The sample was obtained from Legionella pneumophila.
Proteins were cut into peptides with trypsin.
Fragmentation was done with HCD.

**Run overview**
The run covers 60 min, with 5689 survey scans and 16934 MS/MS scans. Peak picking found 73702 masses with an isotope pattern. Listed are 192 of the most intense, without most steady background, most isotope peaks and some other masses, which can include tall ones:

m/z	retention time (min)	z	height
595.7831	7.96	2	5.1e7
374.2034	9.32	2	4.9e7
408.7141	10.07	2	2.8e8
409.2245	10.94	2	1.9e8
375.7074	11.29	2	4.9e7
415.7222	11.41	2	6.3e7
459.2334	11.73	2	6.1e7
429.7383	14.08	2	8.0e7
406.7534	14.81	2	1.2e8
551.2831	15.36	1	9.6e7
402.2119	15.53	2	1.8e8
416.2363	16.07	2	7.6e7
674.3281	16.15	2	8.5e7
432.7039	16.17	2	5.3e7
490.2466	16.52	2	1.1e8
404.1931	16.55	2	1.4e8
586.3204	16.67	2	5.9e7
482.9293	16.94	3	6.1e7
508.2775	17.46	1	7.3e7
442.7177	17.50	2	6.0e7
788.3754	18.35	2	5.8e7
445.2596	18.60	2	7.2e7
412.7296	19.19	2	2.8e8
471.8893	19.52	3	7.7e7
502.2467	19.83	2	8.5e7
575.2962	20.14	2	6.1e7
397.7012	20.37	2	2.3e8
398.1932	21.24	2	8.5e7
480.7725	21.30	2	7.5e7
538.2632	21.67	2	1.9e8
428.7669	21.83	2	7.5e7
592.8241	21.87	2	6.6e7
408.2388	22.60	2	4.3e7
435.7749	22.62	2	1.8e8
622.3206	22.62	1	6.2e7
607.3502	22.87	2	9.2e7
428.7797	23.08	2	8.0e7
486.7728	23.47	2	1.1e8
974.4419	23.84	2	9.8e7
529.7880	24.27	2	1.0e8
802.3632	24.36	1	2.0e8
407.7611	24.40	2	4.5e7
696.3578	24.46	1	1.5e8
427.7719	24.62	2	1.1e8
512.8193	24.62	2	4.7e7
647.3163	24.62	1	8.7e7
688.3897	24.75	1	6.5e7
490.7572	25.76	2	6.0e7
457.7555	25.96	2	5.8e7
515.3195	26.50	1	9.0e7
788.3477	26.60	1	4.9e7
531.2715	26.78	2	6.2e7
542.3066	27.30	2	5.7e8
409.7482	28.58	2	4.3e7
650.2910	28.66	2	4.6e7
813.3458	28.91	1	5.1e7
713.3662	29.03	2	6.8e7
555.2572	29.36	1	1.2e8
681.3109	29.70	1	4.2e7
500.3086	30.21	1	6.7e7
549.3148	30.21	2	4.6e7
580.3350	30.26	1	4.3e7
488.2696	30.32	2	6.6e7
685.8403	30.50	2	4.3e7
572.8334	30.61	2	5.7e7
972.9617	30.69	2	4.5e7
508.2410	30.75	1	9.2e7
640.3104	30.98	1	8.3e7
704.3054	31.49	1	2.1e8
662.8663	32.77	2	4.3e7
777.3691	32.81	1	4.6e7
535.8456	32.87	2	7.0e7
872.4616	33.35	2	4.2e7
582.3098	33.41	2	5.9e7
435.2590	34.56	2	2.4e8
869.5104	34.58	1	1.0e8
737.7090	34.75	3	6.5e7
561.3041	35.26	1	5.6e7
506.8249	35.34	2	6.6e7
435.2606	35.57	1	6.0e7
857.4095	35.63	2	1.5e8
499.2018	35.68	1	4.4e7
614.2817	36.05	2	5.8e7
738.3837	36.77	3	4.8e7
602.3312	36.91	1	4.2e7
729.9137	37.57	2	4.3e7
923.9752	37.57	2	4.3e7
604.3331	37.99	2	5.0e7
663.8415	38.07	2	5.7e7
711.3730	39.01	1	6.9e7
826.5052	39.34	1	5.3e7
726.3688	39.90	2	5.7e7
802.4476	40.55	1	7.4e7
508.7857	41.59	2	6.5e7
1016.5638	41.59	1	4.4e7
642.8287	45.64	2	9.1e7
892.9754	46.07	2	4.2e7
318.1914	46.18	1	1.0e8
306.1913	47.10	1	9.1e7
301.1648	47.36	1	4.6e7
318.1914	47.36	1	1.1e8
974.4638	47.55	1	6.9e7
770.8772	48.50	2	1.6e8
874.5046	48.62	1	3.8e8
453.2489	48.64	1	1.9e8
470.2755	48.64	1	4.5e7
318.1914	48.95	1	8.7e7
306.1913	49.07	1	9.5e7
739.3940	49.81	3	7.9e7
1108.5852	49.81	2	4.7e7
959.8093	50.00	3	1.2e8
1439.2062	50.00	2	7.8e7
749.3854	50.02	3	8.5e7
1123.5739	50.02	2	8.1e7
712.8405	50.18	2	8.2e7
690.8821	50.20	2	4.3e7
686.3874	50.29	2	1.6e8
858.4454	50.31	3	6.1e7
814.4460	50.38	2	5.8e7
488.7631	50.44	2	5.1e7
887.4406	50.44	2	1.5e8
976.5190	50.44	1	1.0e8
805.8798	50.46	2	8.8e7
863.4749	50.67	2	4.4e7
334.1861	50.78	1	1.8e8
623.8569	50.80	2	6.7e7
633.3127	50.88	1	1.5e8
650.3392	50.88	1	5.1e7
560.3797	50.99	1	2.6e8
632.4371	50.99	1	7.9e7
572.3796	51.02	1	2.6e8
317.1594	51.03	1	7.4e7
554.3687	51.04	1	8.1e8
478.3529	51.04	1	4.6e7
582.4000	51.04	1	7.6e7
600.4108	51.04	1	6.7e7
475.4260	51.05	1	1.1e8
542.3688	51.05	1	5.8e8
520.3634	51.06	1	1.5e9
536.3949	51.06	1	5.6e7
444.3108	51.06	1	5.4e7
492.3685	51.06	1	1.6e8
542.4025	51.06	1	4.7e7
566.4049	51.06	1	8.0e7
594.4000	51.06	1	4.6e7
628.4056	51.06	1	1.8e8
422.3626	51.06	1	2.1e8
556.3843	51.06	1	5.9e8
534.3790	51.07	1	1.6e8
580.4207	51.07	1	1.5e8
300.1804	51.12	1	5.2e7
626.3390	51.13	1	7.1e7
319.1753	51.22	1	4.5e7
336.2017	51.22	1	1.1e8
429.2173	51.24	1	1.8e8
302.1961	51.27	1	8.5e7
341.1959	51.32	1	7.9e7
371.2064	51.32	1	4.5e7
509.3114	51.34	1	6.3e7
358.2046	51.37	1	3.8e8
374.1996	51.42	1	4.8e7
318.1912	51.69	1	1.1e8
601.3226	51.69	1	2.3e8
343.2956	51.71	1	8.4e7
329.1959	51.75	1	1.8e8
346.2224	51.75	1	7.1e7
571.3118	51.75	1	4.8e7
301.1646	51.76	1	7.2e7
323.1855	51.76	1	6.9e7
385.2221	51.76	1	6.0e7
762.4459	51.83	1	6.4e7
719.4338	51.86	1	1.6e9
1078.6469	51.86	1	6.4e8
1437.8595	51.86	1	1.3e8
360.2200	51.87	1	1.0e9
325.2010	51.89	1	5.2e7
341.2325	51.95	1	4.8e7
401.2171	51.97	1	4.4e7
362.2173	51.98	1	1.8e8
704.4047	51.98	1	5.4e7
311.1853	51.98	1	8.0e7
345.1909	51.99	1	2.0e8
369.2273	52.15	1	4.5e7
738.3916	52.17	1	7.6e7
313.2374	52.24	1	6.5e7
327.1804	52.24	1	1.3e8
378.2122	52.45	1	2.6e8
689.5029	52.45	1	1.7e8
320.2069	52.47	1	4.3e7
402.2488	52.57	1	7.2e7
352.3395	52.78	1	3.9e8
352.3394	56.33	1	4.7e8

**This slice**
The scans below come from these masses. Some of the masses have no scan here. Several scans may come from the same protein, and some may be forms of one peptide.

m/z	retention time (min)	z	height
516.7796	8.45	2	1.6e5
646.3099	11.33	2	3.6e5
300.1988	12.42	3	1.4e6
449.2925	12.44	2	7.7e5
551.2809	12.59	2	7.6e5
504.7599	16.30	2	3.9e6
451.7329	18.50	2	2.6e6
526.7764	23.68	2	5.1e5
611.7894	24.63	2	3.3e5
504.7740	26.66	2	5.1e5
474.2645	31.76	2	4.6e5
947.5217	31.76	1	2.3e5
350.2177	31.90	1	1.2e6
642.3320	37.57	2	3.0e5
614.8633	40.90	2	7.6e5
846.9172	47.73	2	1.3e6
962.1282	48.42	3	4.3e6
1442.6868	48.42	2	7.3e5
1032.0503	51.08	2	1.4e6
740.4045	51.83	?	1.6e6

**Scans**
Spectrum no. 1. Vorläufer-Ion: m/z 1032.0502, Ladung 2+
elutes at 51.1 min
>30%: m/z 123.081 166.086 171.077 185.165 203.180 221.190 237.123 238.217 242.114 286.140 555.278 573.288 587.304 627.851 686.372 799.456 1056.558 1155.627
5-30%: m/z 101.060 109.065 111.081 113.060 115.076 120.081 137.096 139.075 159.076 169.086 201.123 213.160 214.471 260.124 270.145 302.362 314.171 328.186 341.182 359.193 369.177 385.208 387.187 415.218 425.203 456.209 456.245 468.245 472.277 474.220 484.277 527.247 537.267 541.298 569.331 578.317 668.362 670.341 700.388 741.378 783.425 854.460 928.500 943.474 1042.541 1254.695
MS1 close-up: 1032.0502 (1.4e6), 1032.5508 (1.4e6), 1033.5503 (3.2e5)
Ranked matches: unassigned

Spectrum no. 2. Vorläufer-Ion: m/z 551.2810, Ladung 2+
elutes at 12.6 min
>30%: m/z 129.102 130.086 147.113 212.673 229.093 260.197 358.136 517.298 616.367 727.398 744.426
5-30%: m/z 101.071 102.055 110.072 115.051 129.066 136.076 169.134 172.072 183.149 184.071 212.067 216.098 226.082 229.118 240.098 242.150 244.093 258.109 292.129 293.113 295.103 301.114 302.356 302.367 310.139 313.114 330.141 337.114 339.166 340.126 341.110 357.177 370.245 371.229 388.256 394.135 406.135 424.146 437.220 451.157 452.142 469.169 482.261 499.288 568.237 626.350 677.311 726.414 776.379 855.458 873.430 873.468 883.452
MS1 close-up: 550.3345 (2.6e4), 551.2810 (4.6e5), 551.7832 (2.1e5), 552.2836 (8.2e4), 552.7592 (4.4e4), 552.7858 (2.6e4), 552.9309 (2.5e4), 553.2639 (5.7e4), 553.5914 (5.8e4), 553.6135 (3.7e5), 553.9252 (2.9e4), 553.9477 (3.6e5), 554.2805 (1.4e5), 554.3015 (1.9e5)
Ranked matches:
* GGNEQVEQLK	0.99
Matched peaks: imm Q = 101.07, imm E = 102.06, b2 = 115.05, y1-H2O = 129.10, y1-NH3 = 130.09, y1 = 147.11, internal GN = 172.07, b3-NH3 = 212.07, internal NE-CO = 216.10, internal NE-H2O = 226.08, b3 = 229.09, internal VE = 229.12, internal EQ-H2O = 240.10, internal QL = 242.15, internal NE = 244.09, internal EQ = 258.11, y2 = 260.20, internal GNE = 301.11, a4 = 330.14, internal EQV-H2O = 339.17, b4-H2O = 340.13, b4-NH3 = 341.11, internal EQV = 357.18, b4 = 358.14, y3-H2O = 370.25, y3-NH3 = 371.23, y3 = 388.26, b5-NH3 = 469.17, y4-H2O = 499.29, y4 = 517.30, b6-NH3 = 568.24, y5 = 616.37, y6-H2O = 726.41, y6-NH3 = 727.40, y6 = 744.43, y7-H2O = 855.46, y7 = 873.47

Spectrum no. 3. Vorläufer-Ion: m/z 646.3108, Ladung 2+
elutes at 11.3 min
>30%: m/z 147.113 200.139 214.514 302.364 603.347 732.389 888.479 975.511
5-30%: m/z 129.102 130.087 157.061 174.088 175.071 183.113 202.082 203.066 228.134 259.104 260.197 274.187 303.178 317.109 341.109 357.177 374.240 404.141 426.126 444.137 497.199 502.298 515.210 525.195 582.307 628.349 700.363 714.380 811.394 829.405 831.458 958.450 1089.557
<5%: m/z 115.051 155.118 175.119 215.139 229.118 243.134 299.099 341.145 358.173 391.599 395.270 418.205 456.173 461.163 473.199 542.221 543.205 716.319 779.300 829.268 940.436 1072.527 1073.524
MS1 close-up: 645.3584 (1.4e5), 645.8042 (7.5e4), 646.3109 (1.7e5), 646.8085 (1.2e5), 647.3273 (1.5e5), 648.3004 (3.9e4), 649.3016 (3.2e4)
Ranked matches:
* SDNSGVETQNIK	0.99
Matched peaks: y1-H2O = 129.10, y1-NH3 = 130.09, y1 = 147.11, internal NS-CO = 174.09, a2 = 175.07, internal NI-CO = 200.14, internal NS = 202.08, b2 = 203.07, internal NI = 228.13, internal VE = 229.12, internal NSG = 259.10, y2 = 260.20, b3-H2O = 299.10, b3 = 317.11, internal NSGV = 358.17, y3 = 374.24, b4 = 404.14, b5-NH3 = 444.14, b5 = 461.16, internal ETQN = 473.20, y4 = 502.30, b6-H2O = 542.22, b6-NH3 = 543.21, y5 = 603.35, y6-H2O = 714.38, y6 = 732.39, y7 = 831.46, y8 = 888.48, y9 = 975.51, y10-NH3 = 1072.53, y10-NH3 13C = 1073.52, y10 = 1089.56

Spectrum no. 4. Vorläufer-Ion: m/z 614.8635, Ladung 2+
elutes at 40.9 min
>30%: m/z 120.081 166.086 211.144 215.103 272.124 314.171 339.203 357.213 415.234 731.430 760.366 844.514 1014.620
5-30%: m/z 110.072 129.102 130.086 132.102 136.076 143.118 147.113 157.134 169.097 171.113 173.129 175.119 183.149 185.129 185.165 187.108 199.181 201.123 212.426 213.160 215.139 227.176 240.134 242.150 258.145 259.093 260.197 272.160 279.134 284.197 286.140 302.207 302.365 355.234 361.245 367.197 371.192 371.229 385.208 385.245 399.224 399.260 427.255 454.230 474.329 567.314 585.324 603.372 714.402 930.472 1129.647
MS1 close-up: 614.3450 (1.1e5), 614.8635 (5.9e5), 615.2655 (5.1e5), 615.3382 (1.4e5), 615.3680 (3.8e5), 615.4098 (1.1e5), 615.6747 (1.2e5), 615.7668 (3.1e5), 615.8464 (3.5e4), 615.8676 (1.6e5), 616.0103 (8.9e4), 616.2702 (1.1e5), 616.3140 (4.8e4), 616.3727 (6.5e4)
Ranked matches:
* VDGIIQELTLK	0.50
* VDGILQELTLK	0.50
Leucine and isoleucine cannot be told apart here.
Matched peaks (best match): y1-H2O = 129.10, y1-NH3 = 130.09, internal GI-CO = 143.12, y1 = 147.11, internal GI = 171.11, a2 = 187.11, internal II-CO = 199.18, b2 = 215.10, internal LT = 215.14, internal II = 227.18, internal IQ = 242.15, y2 = 260.20, b3 = 272.12, internal GII = 284.20, internal DGI = 286.14, internal IIQ = 355.23, y6-H2O++ = 357.21, y3 = 361.25, b4-H2O = 367.20, internal IQE = 371.19, b4 = 385.21, internal DGII = 399.22, y4 = 474.33, y5 = 603.37, y6-NH3 = 714.40, y6 = 731.43, y7 = 844.51, y9 = 1014.62, y10 = 1129.65

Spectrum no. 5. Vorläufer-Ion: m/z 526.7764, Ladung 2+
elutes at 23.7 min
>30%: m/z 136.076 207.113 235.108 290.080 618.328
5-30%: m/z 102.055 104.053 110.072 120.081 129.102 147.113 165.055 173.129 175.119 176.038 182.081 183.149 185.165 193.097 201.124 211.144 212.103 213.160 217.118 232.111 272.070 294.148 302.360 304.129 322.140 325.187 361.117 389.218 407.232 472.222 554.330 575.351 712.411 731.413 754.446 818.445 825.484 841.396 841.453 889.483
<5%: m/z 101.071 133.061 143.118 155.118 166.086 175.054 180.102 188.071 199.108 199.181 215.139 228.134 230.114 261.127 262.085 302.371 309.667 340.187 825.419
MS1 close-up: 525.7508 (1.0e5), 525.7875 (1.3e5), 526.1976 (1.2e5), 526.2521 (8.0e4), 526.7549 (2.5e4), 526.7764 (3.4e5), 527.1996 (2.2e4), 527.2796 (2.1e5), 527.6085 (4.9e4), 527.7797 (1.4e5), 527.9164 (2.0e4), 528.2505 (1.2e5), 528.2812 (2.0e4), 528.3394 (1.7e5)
Ranked matches:
* YASLPNIM[+15.9949]K	0.99
Matched peaks: imm M = 104.05, y1-H2O = 129.10, imm Y = 136.08, y1 = 147.11, internal SL-CO = 173.13, internal LP-CO = 183.15, internal SL = 201.12, a2 = 207.11, internal LP = 211.14, internal PN = 212.10, internal NI = 228.13, b2 = 235.11, internal IM[+15.9949] = 261.13, y2 = 294.15, b3-H2O = 304.13, y5++ = 309.67, b3 = 322.14, internal LPN = 325.19, y3 = 407.23, internal PNIM[+15.9949] = 472.22, y5-CH4SO = 554.33, y5 = 618.33, y6 = 731.41, y7-CH4SO = 754.45, y7 = 818.45, y8-CH4SO = 825.48, y8 = 889.48

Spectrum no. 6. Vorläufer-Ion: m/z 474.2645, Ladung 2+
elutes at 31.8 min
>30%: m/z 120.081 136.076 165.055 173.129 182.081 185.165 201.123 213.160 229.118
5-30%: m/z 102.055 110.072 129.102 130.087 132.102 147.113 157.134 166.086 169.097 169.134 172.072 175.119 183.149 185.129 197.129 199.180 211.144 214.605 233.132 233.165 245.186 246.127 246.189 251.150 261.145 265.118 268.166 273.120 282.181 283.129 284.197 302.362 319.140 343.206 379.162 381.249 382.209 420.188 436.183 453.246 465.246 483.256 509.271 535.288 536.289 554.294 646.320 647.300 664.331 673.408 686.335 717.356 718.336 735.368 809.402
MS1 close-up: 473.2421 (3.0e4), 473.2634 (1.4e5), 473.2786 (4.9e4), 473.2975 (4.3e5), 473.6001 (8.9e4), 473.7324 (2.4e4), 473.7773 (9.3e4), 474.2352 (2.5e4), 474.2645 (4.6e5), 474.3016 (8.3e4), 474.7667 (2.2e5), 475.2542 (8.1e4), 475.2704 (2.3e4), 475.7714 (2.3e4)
Ranked matches:
* VLAPIGNTY	0.98
Matched peaks: imm Y = 136.08, internal LA-CO = 157.13, internal AP = 169.10, internal GN = 172.07, y1 = 182.08, internal PI-CO = 183.15, internal LA = 185.13, a2 = 185.17, internal PI = 211.14, b2 = 213.16, y2-H2O = 265.12, internal PIG = 268.17, internal GNT = 273.12, internal LAP = 282.18, y2 = 283.13, b3 = 284.20, y3-H2O = 379.16, b4 = 381.25, internal PIGN = 382.21, y4-H2O = 436.18, internal PIGNT = 483.26, y6-H2O = 646.32, y6-NH3 = 647.30, y6 = 664.33, y7-H2O = 717.36, y7-NH3 = 718.34, y7 = 735.37

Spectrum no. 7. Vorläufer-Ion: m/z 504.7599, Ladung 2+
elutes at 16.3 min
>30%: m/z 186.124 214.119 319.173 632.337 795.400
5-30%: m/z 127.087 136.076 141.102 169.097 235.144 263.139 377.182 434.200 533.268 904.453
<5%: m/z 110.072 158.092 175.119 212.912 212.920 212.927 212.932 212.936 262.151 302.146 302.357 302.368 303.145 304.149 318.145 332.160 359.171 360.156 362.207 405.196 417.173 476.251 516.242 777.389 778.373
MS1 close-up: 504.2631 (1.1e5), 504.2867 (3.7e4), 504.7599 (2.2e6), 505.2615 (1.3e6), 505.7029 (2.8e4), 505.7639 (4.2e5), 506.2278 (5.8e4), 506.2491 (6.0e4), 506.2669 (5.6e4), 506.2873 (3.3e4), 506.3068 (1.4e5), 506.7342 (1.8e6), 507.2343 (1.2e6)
Ranked matches:
* NVYVVDGSR	0.99
Matched peaks: imm Y = 136.08, y1-NH3 = 158.09, y1 = 175.12, a2 = 186.12, b2 = 214.12, internal VY-CO = 235.14, y2 = 262.15, internal VY = 263.14, y3-NH3 = 302.15, y3 = 319.17, b3-H2O = 359.17, b3-NH3 = 360.16, internal VYV = 362.21, b3 = 377.18, y4-NH3 = 417.17, y4 = 434.20, b4 = 476.25, y5-NH3 = 516.24, y5 = 533.27, y6 = 632.34, y7-H2O = 777.39, y7-NH3 = 778.37, y7 = 795.40

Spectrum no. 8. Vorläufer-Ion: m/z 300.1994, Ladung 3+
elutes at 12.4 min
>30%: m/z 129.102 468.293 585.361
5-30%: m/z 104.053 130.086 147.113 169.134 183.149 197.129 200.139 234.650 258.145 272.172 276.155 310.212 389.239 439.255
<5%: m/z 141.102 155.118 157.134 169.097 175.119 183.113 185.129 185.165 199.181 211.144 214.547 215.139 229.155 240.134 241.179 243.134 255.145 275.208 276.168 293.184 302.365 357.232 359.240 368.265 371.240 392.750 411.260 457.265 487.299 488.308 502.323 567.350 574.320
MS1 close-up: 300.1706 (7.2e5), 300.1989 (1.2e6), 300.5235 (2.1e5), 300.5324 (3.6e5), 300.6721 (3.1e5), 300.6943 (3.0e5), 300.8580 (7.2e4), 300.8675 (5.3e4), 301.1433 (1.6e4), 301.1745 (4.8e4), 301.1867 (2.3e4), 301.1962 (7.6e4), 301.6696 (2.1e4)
Ranked matches:
* IAKPVLEK via the M+1 peak	0.99
Matched peaks: y1-H2O = 129.10, y1-NH3 = 130.09, y1 = 147.11, a2 = 157.13, b2 = 185.13, b4-NH3++ = 197.13, y2-H2O = 258.15, y2 = 276.16, y5++ = 293.18, internal PVL = 310.21, y6++ = 357.23, y3 = 389.24, y7++ = 392.75, internal PVLE = 439.26, y4 = 488.31, y5-H2O = 567.35, y5 = 585.36

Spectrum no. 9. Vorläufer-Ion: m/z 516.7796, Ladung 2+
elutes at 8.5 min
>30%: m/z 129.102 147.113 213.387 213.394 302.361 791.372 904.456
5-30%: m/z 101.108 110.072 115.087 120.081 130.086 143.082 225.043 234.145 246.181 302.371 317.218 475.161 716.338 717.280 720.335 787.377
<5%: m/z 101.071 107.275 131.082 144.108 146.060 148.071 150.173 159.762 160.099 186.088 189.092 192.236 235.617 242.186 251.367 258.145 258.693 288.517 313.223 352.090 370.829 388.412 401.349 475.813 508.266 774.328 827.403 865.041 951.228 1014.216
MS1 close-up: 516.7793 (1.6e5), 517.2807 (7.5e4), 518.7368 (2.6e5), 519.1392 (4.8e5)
Ranked matches:
* KLAC[+57.0215]QDAVK	0.99
Matched peaks: imm Q = 101.07, a1 = 101.11, y1-H2O = 129.10, y1-NH3 = 130.09, y1 = 147.11, b2 = 242.19, y2 = 246.18, b3 = 313.22, y3 = 317.22, internal AC[+57.0215]QD = 475.16, precursor-NH3++ = 508.27, b6 = 716.34, y6 = 720.34, b7 = 787.38, y7 = 791.37, y8 = 904.46

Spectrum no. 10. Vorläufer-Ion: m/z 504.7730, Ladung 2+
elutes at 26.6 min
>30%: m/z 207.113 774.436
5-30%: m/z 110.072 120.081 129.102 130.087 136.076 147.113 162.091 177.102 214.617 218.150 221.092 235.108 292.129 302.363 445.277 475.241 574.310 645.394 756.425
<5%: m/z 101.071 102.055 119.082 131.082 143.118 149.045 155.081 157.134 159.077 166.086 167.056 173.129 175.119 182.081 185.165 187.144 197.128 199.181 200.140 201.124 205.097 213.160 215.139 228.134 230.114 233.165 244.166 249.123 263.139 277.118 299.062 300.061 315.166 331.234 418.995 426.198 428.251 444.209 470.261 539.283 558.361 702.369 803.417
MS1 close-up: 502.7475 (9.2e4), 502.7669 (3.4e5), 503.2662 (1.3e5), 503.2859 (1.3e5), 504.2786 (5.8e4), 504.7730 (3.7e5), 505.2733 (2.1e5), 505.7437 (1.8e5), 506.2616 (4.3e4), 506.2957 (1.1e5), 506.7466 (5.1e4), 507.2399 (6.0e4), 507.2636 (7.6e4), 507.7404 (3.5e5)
Ranked matches:
* SFESLNIAK	0.99
Matched peaks: imm E = 102.06, imm F = 120.08, y1-H2O = 129.10, y1-NH3 = 130.09, y1 = 147.11, y2-H2O = 200.14, y2-NH3 = 201.12, a2 = 207.11, y2 = 218.15, internal LN = 228.13, b2 = 235.11, internal FE-CO = 249.12, internal FE = 277.12, internal SLN = 315.17, y3 = 331.23, y4-NH3 = 428.25, internal ESLN = 444.21, y4 = 445.28, y5 = 558.36, y6 = 645.39, y7-H2O = 756.43, y7 = 774.44

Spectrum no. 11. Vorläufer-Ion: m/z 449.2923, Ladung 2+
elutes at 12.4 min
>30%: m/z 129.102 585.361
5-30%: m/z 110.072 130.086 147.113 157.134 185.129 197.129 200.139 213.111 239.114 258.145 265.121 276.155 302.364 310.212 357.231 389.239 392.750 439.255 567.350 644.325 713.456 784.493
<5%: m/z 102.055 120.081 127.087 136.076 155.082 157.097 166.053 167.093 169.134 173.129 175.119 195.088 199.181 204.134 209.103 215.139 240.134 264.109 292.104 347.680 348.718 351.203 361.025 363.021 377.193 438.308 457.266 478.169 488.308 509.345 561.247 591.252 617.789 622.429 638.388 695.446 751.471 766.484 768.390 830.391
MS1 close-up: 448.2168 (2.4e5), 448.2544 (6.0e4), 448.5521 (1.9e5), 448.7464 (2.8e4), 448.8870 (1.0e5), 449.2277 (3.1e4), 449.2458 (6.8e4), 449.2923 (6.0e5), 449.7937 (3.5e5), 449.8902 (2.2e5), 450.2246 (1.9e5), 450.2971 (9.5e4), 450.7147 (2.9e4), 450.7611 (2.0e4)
Ranked matches:
* IAKPVLEK	0.99
Matched peaks: imm E = 102.06, y1-H2O = 129.10, y1-NH3 = 130.09, y1 = 147.11, a2 = 157.13, b2 = 185.13, b4-NH3++ = 197.13, internal AK = 200.14, y2-H2O = 258.15, y2 = 276.16, internal PVL = 310.21, y6-NH3++ = 348.72, y6++ = 357.23, y3 = 389.24, y7++ = 392.75, internal KPVL = 438.31, internal PVLE = 439.26, y4 = 488.31, b5 = 509.35, y5-H2O = 567.35, y5 = 585.36, b6 = 622.43, y6-H2O = 695.45, y6 = 713.46, b7 = 751.47, y7-H2O = 766.48, y7 = 784.49

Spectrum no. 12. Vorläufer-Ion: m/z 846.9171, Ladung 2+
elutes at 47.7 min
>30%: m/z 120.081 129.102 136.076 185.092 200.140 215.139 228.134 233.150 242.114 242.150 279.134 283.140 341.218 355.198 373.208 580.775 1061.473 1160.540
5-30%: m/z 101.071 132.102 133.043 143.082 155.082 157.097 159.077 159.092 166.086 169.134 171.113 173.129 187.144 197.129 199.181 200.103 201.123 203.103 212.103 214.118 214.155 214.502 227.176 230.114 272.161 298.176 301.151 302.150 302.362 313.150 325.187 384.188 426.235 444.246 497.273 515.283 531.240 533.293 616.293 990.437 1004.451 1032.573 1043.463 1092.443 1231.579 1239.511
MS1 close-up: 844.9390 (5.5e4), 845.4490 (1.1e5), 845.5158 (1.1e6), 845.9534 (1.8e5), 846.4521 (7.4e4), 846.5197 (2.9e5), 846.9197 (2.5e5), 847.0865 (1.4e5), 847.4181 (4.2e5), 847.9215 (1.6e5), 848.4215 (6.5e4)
Ranked matches:
* GVGPFC[+57.0215]GSDLAVAAGTTL	0.90
Matched peaks: imm F = 120.08, a2 = 129.10, y1 = 132.10, imm C(cam) = 133.04, b2 = 157.10, internal AAG = 200.10, internal AGT-H2O = 212.10, b3 = 214.12, y2-H2O = 215.14, internal AGT = 230.11, y2 = 233.15, internal AVA = 242.15, internal AAGT = 301.15, internal GPF = 302.15, y4-H2O = 373.21, y5-H2O = 444.25, y6-H2O = 515.28, y6 = 533.29, b10 = 990.44, b11-H2O = 1043.46, b11 = 1061.47, b12 = 1160.54, b13 = 1231.58

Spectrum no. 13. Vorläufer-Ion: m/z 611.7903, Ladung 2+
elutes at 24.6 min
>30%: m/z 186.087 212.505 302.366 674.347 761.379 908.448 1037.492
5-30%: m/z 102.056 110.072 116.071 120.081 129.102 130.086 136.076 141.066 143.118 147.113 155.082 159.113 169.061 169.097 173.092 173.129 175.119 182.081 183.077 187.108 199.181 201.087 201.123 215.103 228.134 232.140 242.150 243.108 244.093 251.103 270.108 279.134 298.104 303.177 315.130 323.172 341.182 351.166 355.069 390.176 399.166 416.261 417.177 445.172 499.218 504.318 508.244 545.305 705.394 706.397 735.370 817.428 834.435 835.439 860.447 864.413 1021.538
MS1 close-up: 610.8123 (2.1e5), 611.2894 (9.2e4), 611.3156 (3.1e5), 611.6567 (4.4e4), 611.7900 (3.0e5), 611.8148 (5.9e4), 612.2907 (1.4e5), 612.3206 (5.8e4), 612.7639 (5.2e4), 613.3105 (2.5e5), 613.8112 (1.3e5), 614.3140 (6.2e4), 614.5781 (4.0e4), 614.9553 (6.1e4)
Ranked matches:
* ANEFSQ[+0.9840]ELAGR	0.99
Matched peaks: imm E = 102.06, imm F = 120.08, b2-NH3 = 169.06, y1 = 175.12, b2 = 186.09, y2 = 232.14, internal LAG = 242.15, internal NE = 244.09, b3-NH3 = 298.10, y3 = 303.18, b3 = 315.13, y4 = 416.26, b4-NH3 = 445.17, y5 = 545.31, y6 = 674.35, y7 = 761.38, y8 = 908.45, y9 = 1037.49

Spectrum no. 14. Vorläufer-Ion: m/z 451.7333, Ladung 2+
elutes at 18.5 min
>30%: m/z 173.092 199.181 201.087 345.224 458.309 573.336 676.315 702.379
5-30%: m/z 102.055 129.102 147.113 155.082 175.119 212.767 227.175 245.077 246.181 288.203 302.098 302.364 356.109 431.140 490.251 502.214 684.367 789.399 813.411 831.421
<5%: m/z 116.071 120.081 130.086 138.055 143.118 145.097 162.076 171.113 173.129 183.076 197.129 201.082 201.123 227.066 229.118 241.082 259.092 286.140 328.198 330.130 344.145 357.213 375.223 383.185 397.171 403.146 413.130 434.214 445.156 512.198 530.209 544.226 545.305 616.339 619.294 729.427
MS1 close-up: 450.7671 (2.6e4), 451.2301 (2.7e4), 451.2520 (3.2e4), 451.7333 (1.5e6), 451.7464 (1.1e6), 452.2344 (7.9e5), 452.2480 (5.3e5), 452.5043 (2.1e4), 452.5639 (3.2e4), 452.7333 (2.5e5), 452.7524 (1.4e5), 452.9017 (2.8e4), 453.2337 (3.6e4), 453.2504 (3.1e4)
Ranked matches:
* AEEDLGLR	0.99
Matched peaks: imm E = 102.06, internal LG-CO = 143.12, internal LG = 171.11, a2 = 173.09, y1 = 175.12, b2-H2O = 183.08, b2 = 201.09, internal DL-CO = 201.12, internal ED-H2O = 227.07, internal DL = 229.12, internal EE-H2O = 241.08, internal ED = 245.08, internal EE = 259.09, internal DLG = 286.14, y2 = 288.20, y3-NH3 = 328.20, b3 = 330.13, y3 = 345.22, b4 = 445.16, y4 = 458.31, y5 = 573.34, y6-H2O = 684.37, y6 = 702.38, y7-H2O = 813.41, y7 = 831.42

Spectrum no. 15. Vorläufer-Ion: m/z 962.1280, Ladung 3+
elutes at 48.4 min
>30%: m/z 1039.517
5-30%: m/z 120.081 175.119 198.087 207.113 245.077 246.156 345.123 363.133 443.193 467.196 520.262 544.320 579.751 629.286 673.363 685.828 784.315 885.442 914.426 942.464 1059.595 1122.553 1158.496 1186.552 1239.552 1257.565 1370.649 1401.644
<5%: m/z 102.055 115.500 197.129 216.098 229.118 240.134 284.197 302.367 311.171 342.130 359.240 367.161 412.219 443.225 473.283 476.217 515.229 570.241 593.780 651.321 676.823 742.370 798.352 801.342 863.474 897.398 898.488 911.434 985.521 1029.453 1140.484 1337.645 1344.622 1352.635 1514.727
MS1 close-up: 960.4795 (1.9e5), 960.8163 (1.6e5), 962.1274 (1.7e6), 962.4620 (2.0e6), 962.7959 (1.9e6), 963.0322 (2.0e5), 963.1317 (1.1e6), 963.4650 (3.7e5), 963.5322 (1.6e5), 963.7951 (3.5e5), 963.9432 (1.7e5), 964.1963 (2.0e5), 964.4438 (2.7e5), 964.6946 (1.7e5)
Ranked matches:
* QPFSPDELDEVIIGSAM[+15.9949]PGPDEANIAR	0.99
Matched peaks: imm E = 102.06, imm F = 120.08, y1 = 175.12, internal GSA-H2O = 198.09, internal GSA = 216.10, internal LD = 229.12, internal DE = 245.08, y2 = 246.16, internal IIG = 284.20, internal PDE = 342.13, y3 = 359.24, internal GSAM[+15.9949] = 363.13, internal PGPD = 367.16, b4-NH3 = 443.19, y8++ = 443.23, y4 = 473.28, y10++ = 520.26, y5 = 544.32, internal PDELD = 570.24, y11++ = 593.78, y6 = 673.36, b7-NH3 = 784.32, b7 = 801.34, y8 = 885.44, b8-NH3 = 897.40, b8 = 914.43, y9 = 942.46, b9 = 1029.45, y10 = 1039.52, y11-CH4SO = 1122.55, b10-H2O = 1140.48, b10 = 1158.50, y11 = 1186.55, b11-H2O = 1239.55, b11 = 1257.57, y14-CH4SO = 1337.65, y13 = 1344.62, b12-H2O = 1352.64, b12 = 1370.65, y14 = 1401.64, y15 = 1514.73

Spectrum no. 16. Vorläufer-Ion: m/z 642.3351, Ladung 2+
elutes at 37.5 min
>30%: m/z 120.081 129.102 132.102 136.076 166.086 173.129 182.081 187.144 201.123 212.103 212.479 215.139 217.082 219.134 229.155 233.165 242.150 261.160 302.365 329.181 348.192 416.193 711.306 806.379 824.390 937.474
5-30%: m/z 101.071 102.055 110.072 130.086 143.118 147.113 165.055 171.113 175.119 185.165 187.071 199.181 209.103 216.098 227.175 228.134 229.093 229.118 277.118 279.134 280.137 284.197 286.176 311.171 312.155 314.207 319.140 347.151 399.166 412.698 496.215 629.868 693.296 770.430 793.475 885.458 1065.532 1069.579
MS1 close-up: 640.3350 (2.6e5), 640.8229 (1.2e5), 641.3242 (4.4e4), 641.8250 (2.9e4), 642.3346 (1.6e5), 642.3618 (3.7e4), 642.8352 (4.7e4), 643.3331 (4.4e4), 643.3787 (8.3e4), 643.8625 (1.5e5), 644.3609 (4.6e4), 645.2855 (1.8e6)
Ranked matches:
* AHDTANTLLQSL	0.99
Matched peaks: imm Q = 101.07, imm H = 110.07, y1 = 132.10, y2-H2O = 201.12, b2 = 209.10, y2 = 219.13, y3-H2O = 329.18, b7-H2O++ = 347.15, b8++ = 412.70, b5 = 496.22, b7-H2O = 693.30, b7 = 711.31, b8-H2O = 806.38, b8 = 824.39, b9 = 937.47, b10 = 1065.53

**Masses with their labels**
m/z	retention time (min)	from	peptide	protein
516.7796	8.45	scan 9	KLAC[+57.0215]QDAVK	Lpg2327 family Dot/Icm T4SS effector (A0AAN5PIP4)
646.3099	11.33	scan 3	SDNSGVETQNIK	Electron transfer flavoprotein subunit beta (A0AAP8XYQ8)
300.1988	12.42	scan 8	IAKPVLEK via the M+1 peak	Lpg2327 family Dot/Icm T4SS effector (A0AAN5PIP4)
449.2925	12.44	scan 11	IAKPVLEK	Lpg2327 family Dot/Icm T4SS effector (A0AAN5PIP4)
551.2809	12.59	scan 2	GGNEQVEQLK	Lpg2327 family Dot/Icm T4SS effector (A0AAN5PIP4)
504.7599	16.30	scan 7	NVYVVDGSR	Thiolase (Q5ZV43)
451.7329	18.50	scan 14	AEEDLGLR	Lpg2327 family Dot/Icm T4SS effector (A0AAN5PIP4)
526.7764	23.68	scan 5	YASLPNIM[+15.9949]K	Electron transfer flavoprotein subunit beta (A0AAP8XYQ8)
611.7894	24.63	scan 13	ANEFSQ[+0.9840]ELAGR	Lpg2327 family Dot/Icm T4SS effector (A0AAN5PIP4)
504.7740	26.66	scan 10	SFESLNIAK	Electron transfer flavoprotein subunit beta (A0AAP8XYQ8)
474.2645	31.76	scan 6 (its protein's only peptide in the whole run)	VLAPIGNTY	ABC transporter permease (A0A2S6F225) (rests on one peptide)
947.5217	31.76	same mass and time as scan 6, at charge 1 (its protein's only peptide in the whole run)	VLAPIGNTY	ABC transporter permease (A0A2S6F225) (rests on one peptide)
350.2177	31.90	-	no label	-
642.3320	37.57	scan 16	AHDTANTLLQSL	Lpg2327 family Dot/Icm T4SS effector (A0AAN5PIP4)
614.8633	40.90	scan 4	VDGIIQELTLK (I or L uncertain)	Lpg2327 family Dot/Icm T4SS effector (A0AAN5PIP4)
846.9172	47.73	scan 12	GVGPFC[+57.0215]GSDLAVAAGTTL	Thiolase (Q5ZV43)
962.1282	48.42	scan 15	QPFSPDELDEVIIGSAM[+15.9949]PGPDEANIAR	Thiolase (Q5ZV43)
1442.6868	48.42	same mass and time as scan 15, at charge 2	QPFSPDELDEVIIGSAM[+15.9949]PGPDEANIAR	Thiolase (Q5ZV43)
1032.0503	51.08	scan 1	no label	-
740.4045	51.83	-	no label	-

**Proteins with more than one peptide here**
- Scans 2, 4, 8, 9, 11, 13, 14 and 16: 7 peptides of Lpg2327 family Dot/Icm T4SS effector (JBJ86_05630, A0AAN5PIP4). These scans cover residues 61-70, 162-172, 184-195, 208-218, 221-237 and 283-290 of its 297 residues.
- Scans 3, 5 and 10: 3 peptides of Electron transfer flavoprotein subunit beta (JBJ86_05305, A0AAP8XYQ8). These scans cover residues 21-32, 91-99 and 185-193 of its 249 residues.
- Scans 7, 12 and 15: 3 peptides of Thiolase (lpg1597, Q5ZV43). These scans cover residues 11-19, 27-44 and 48-74 of its 439 residues.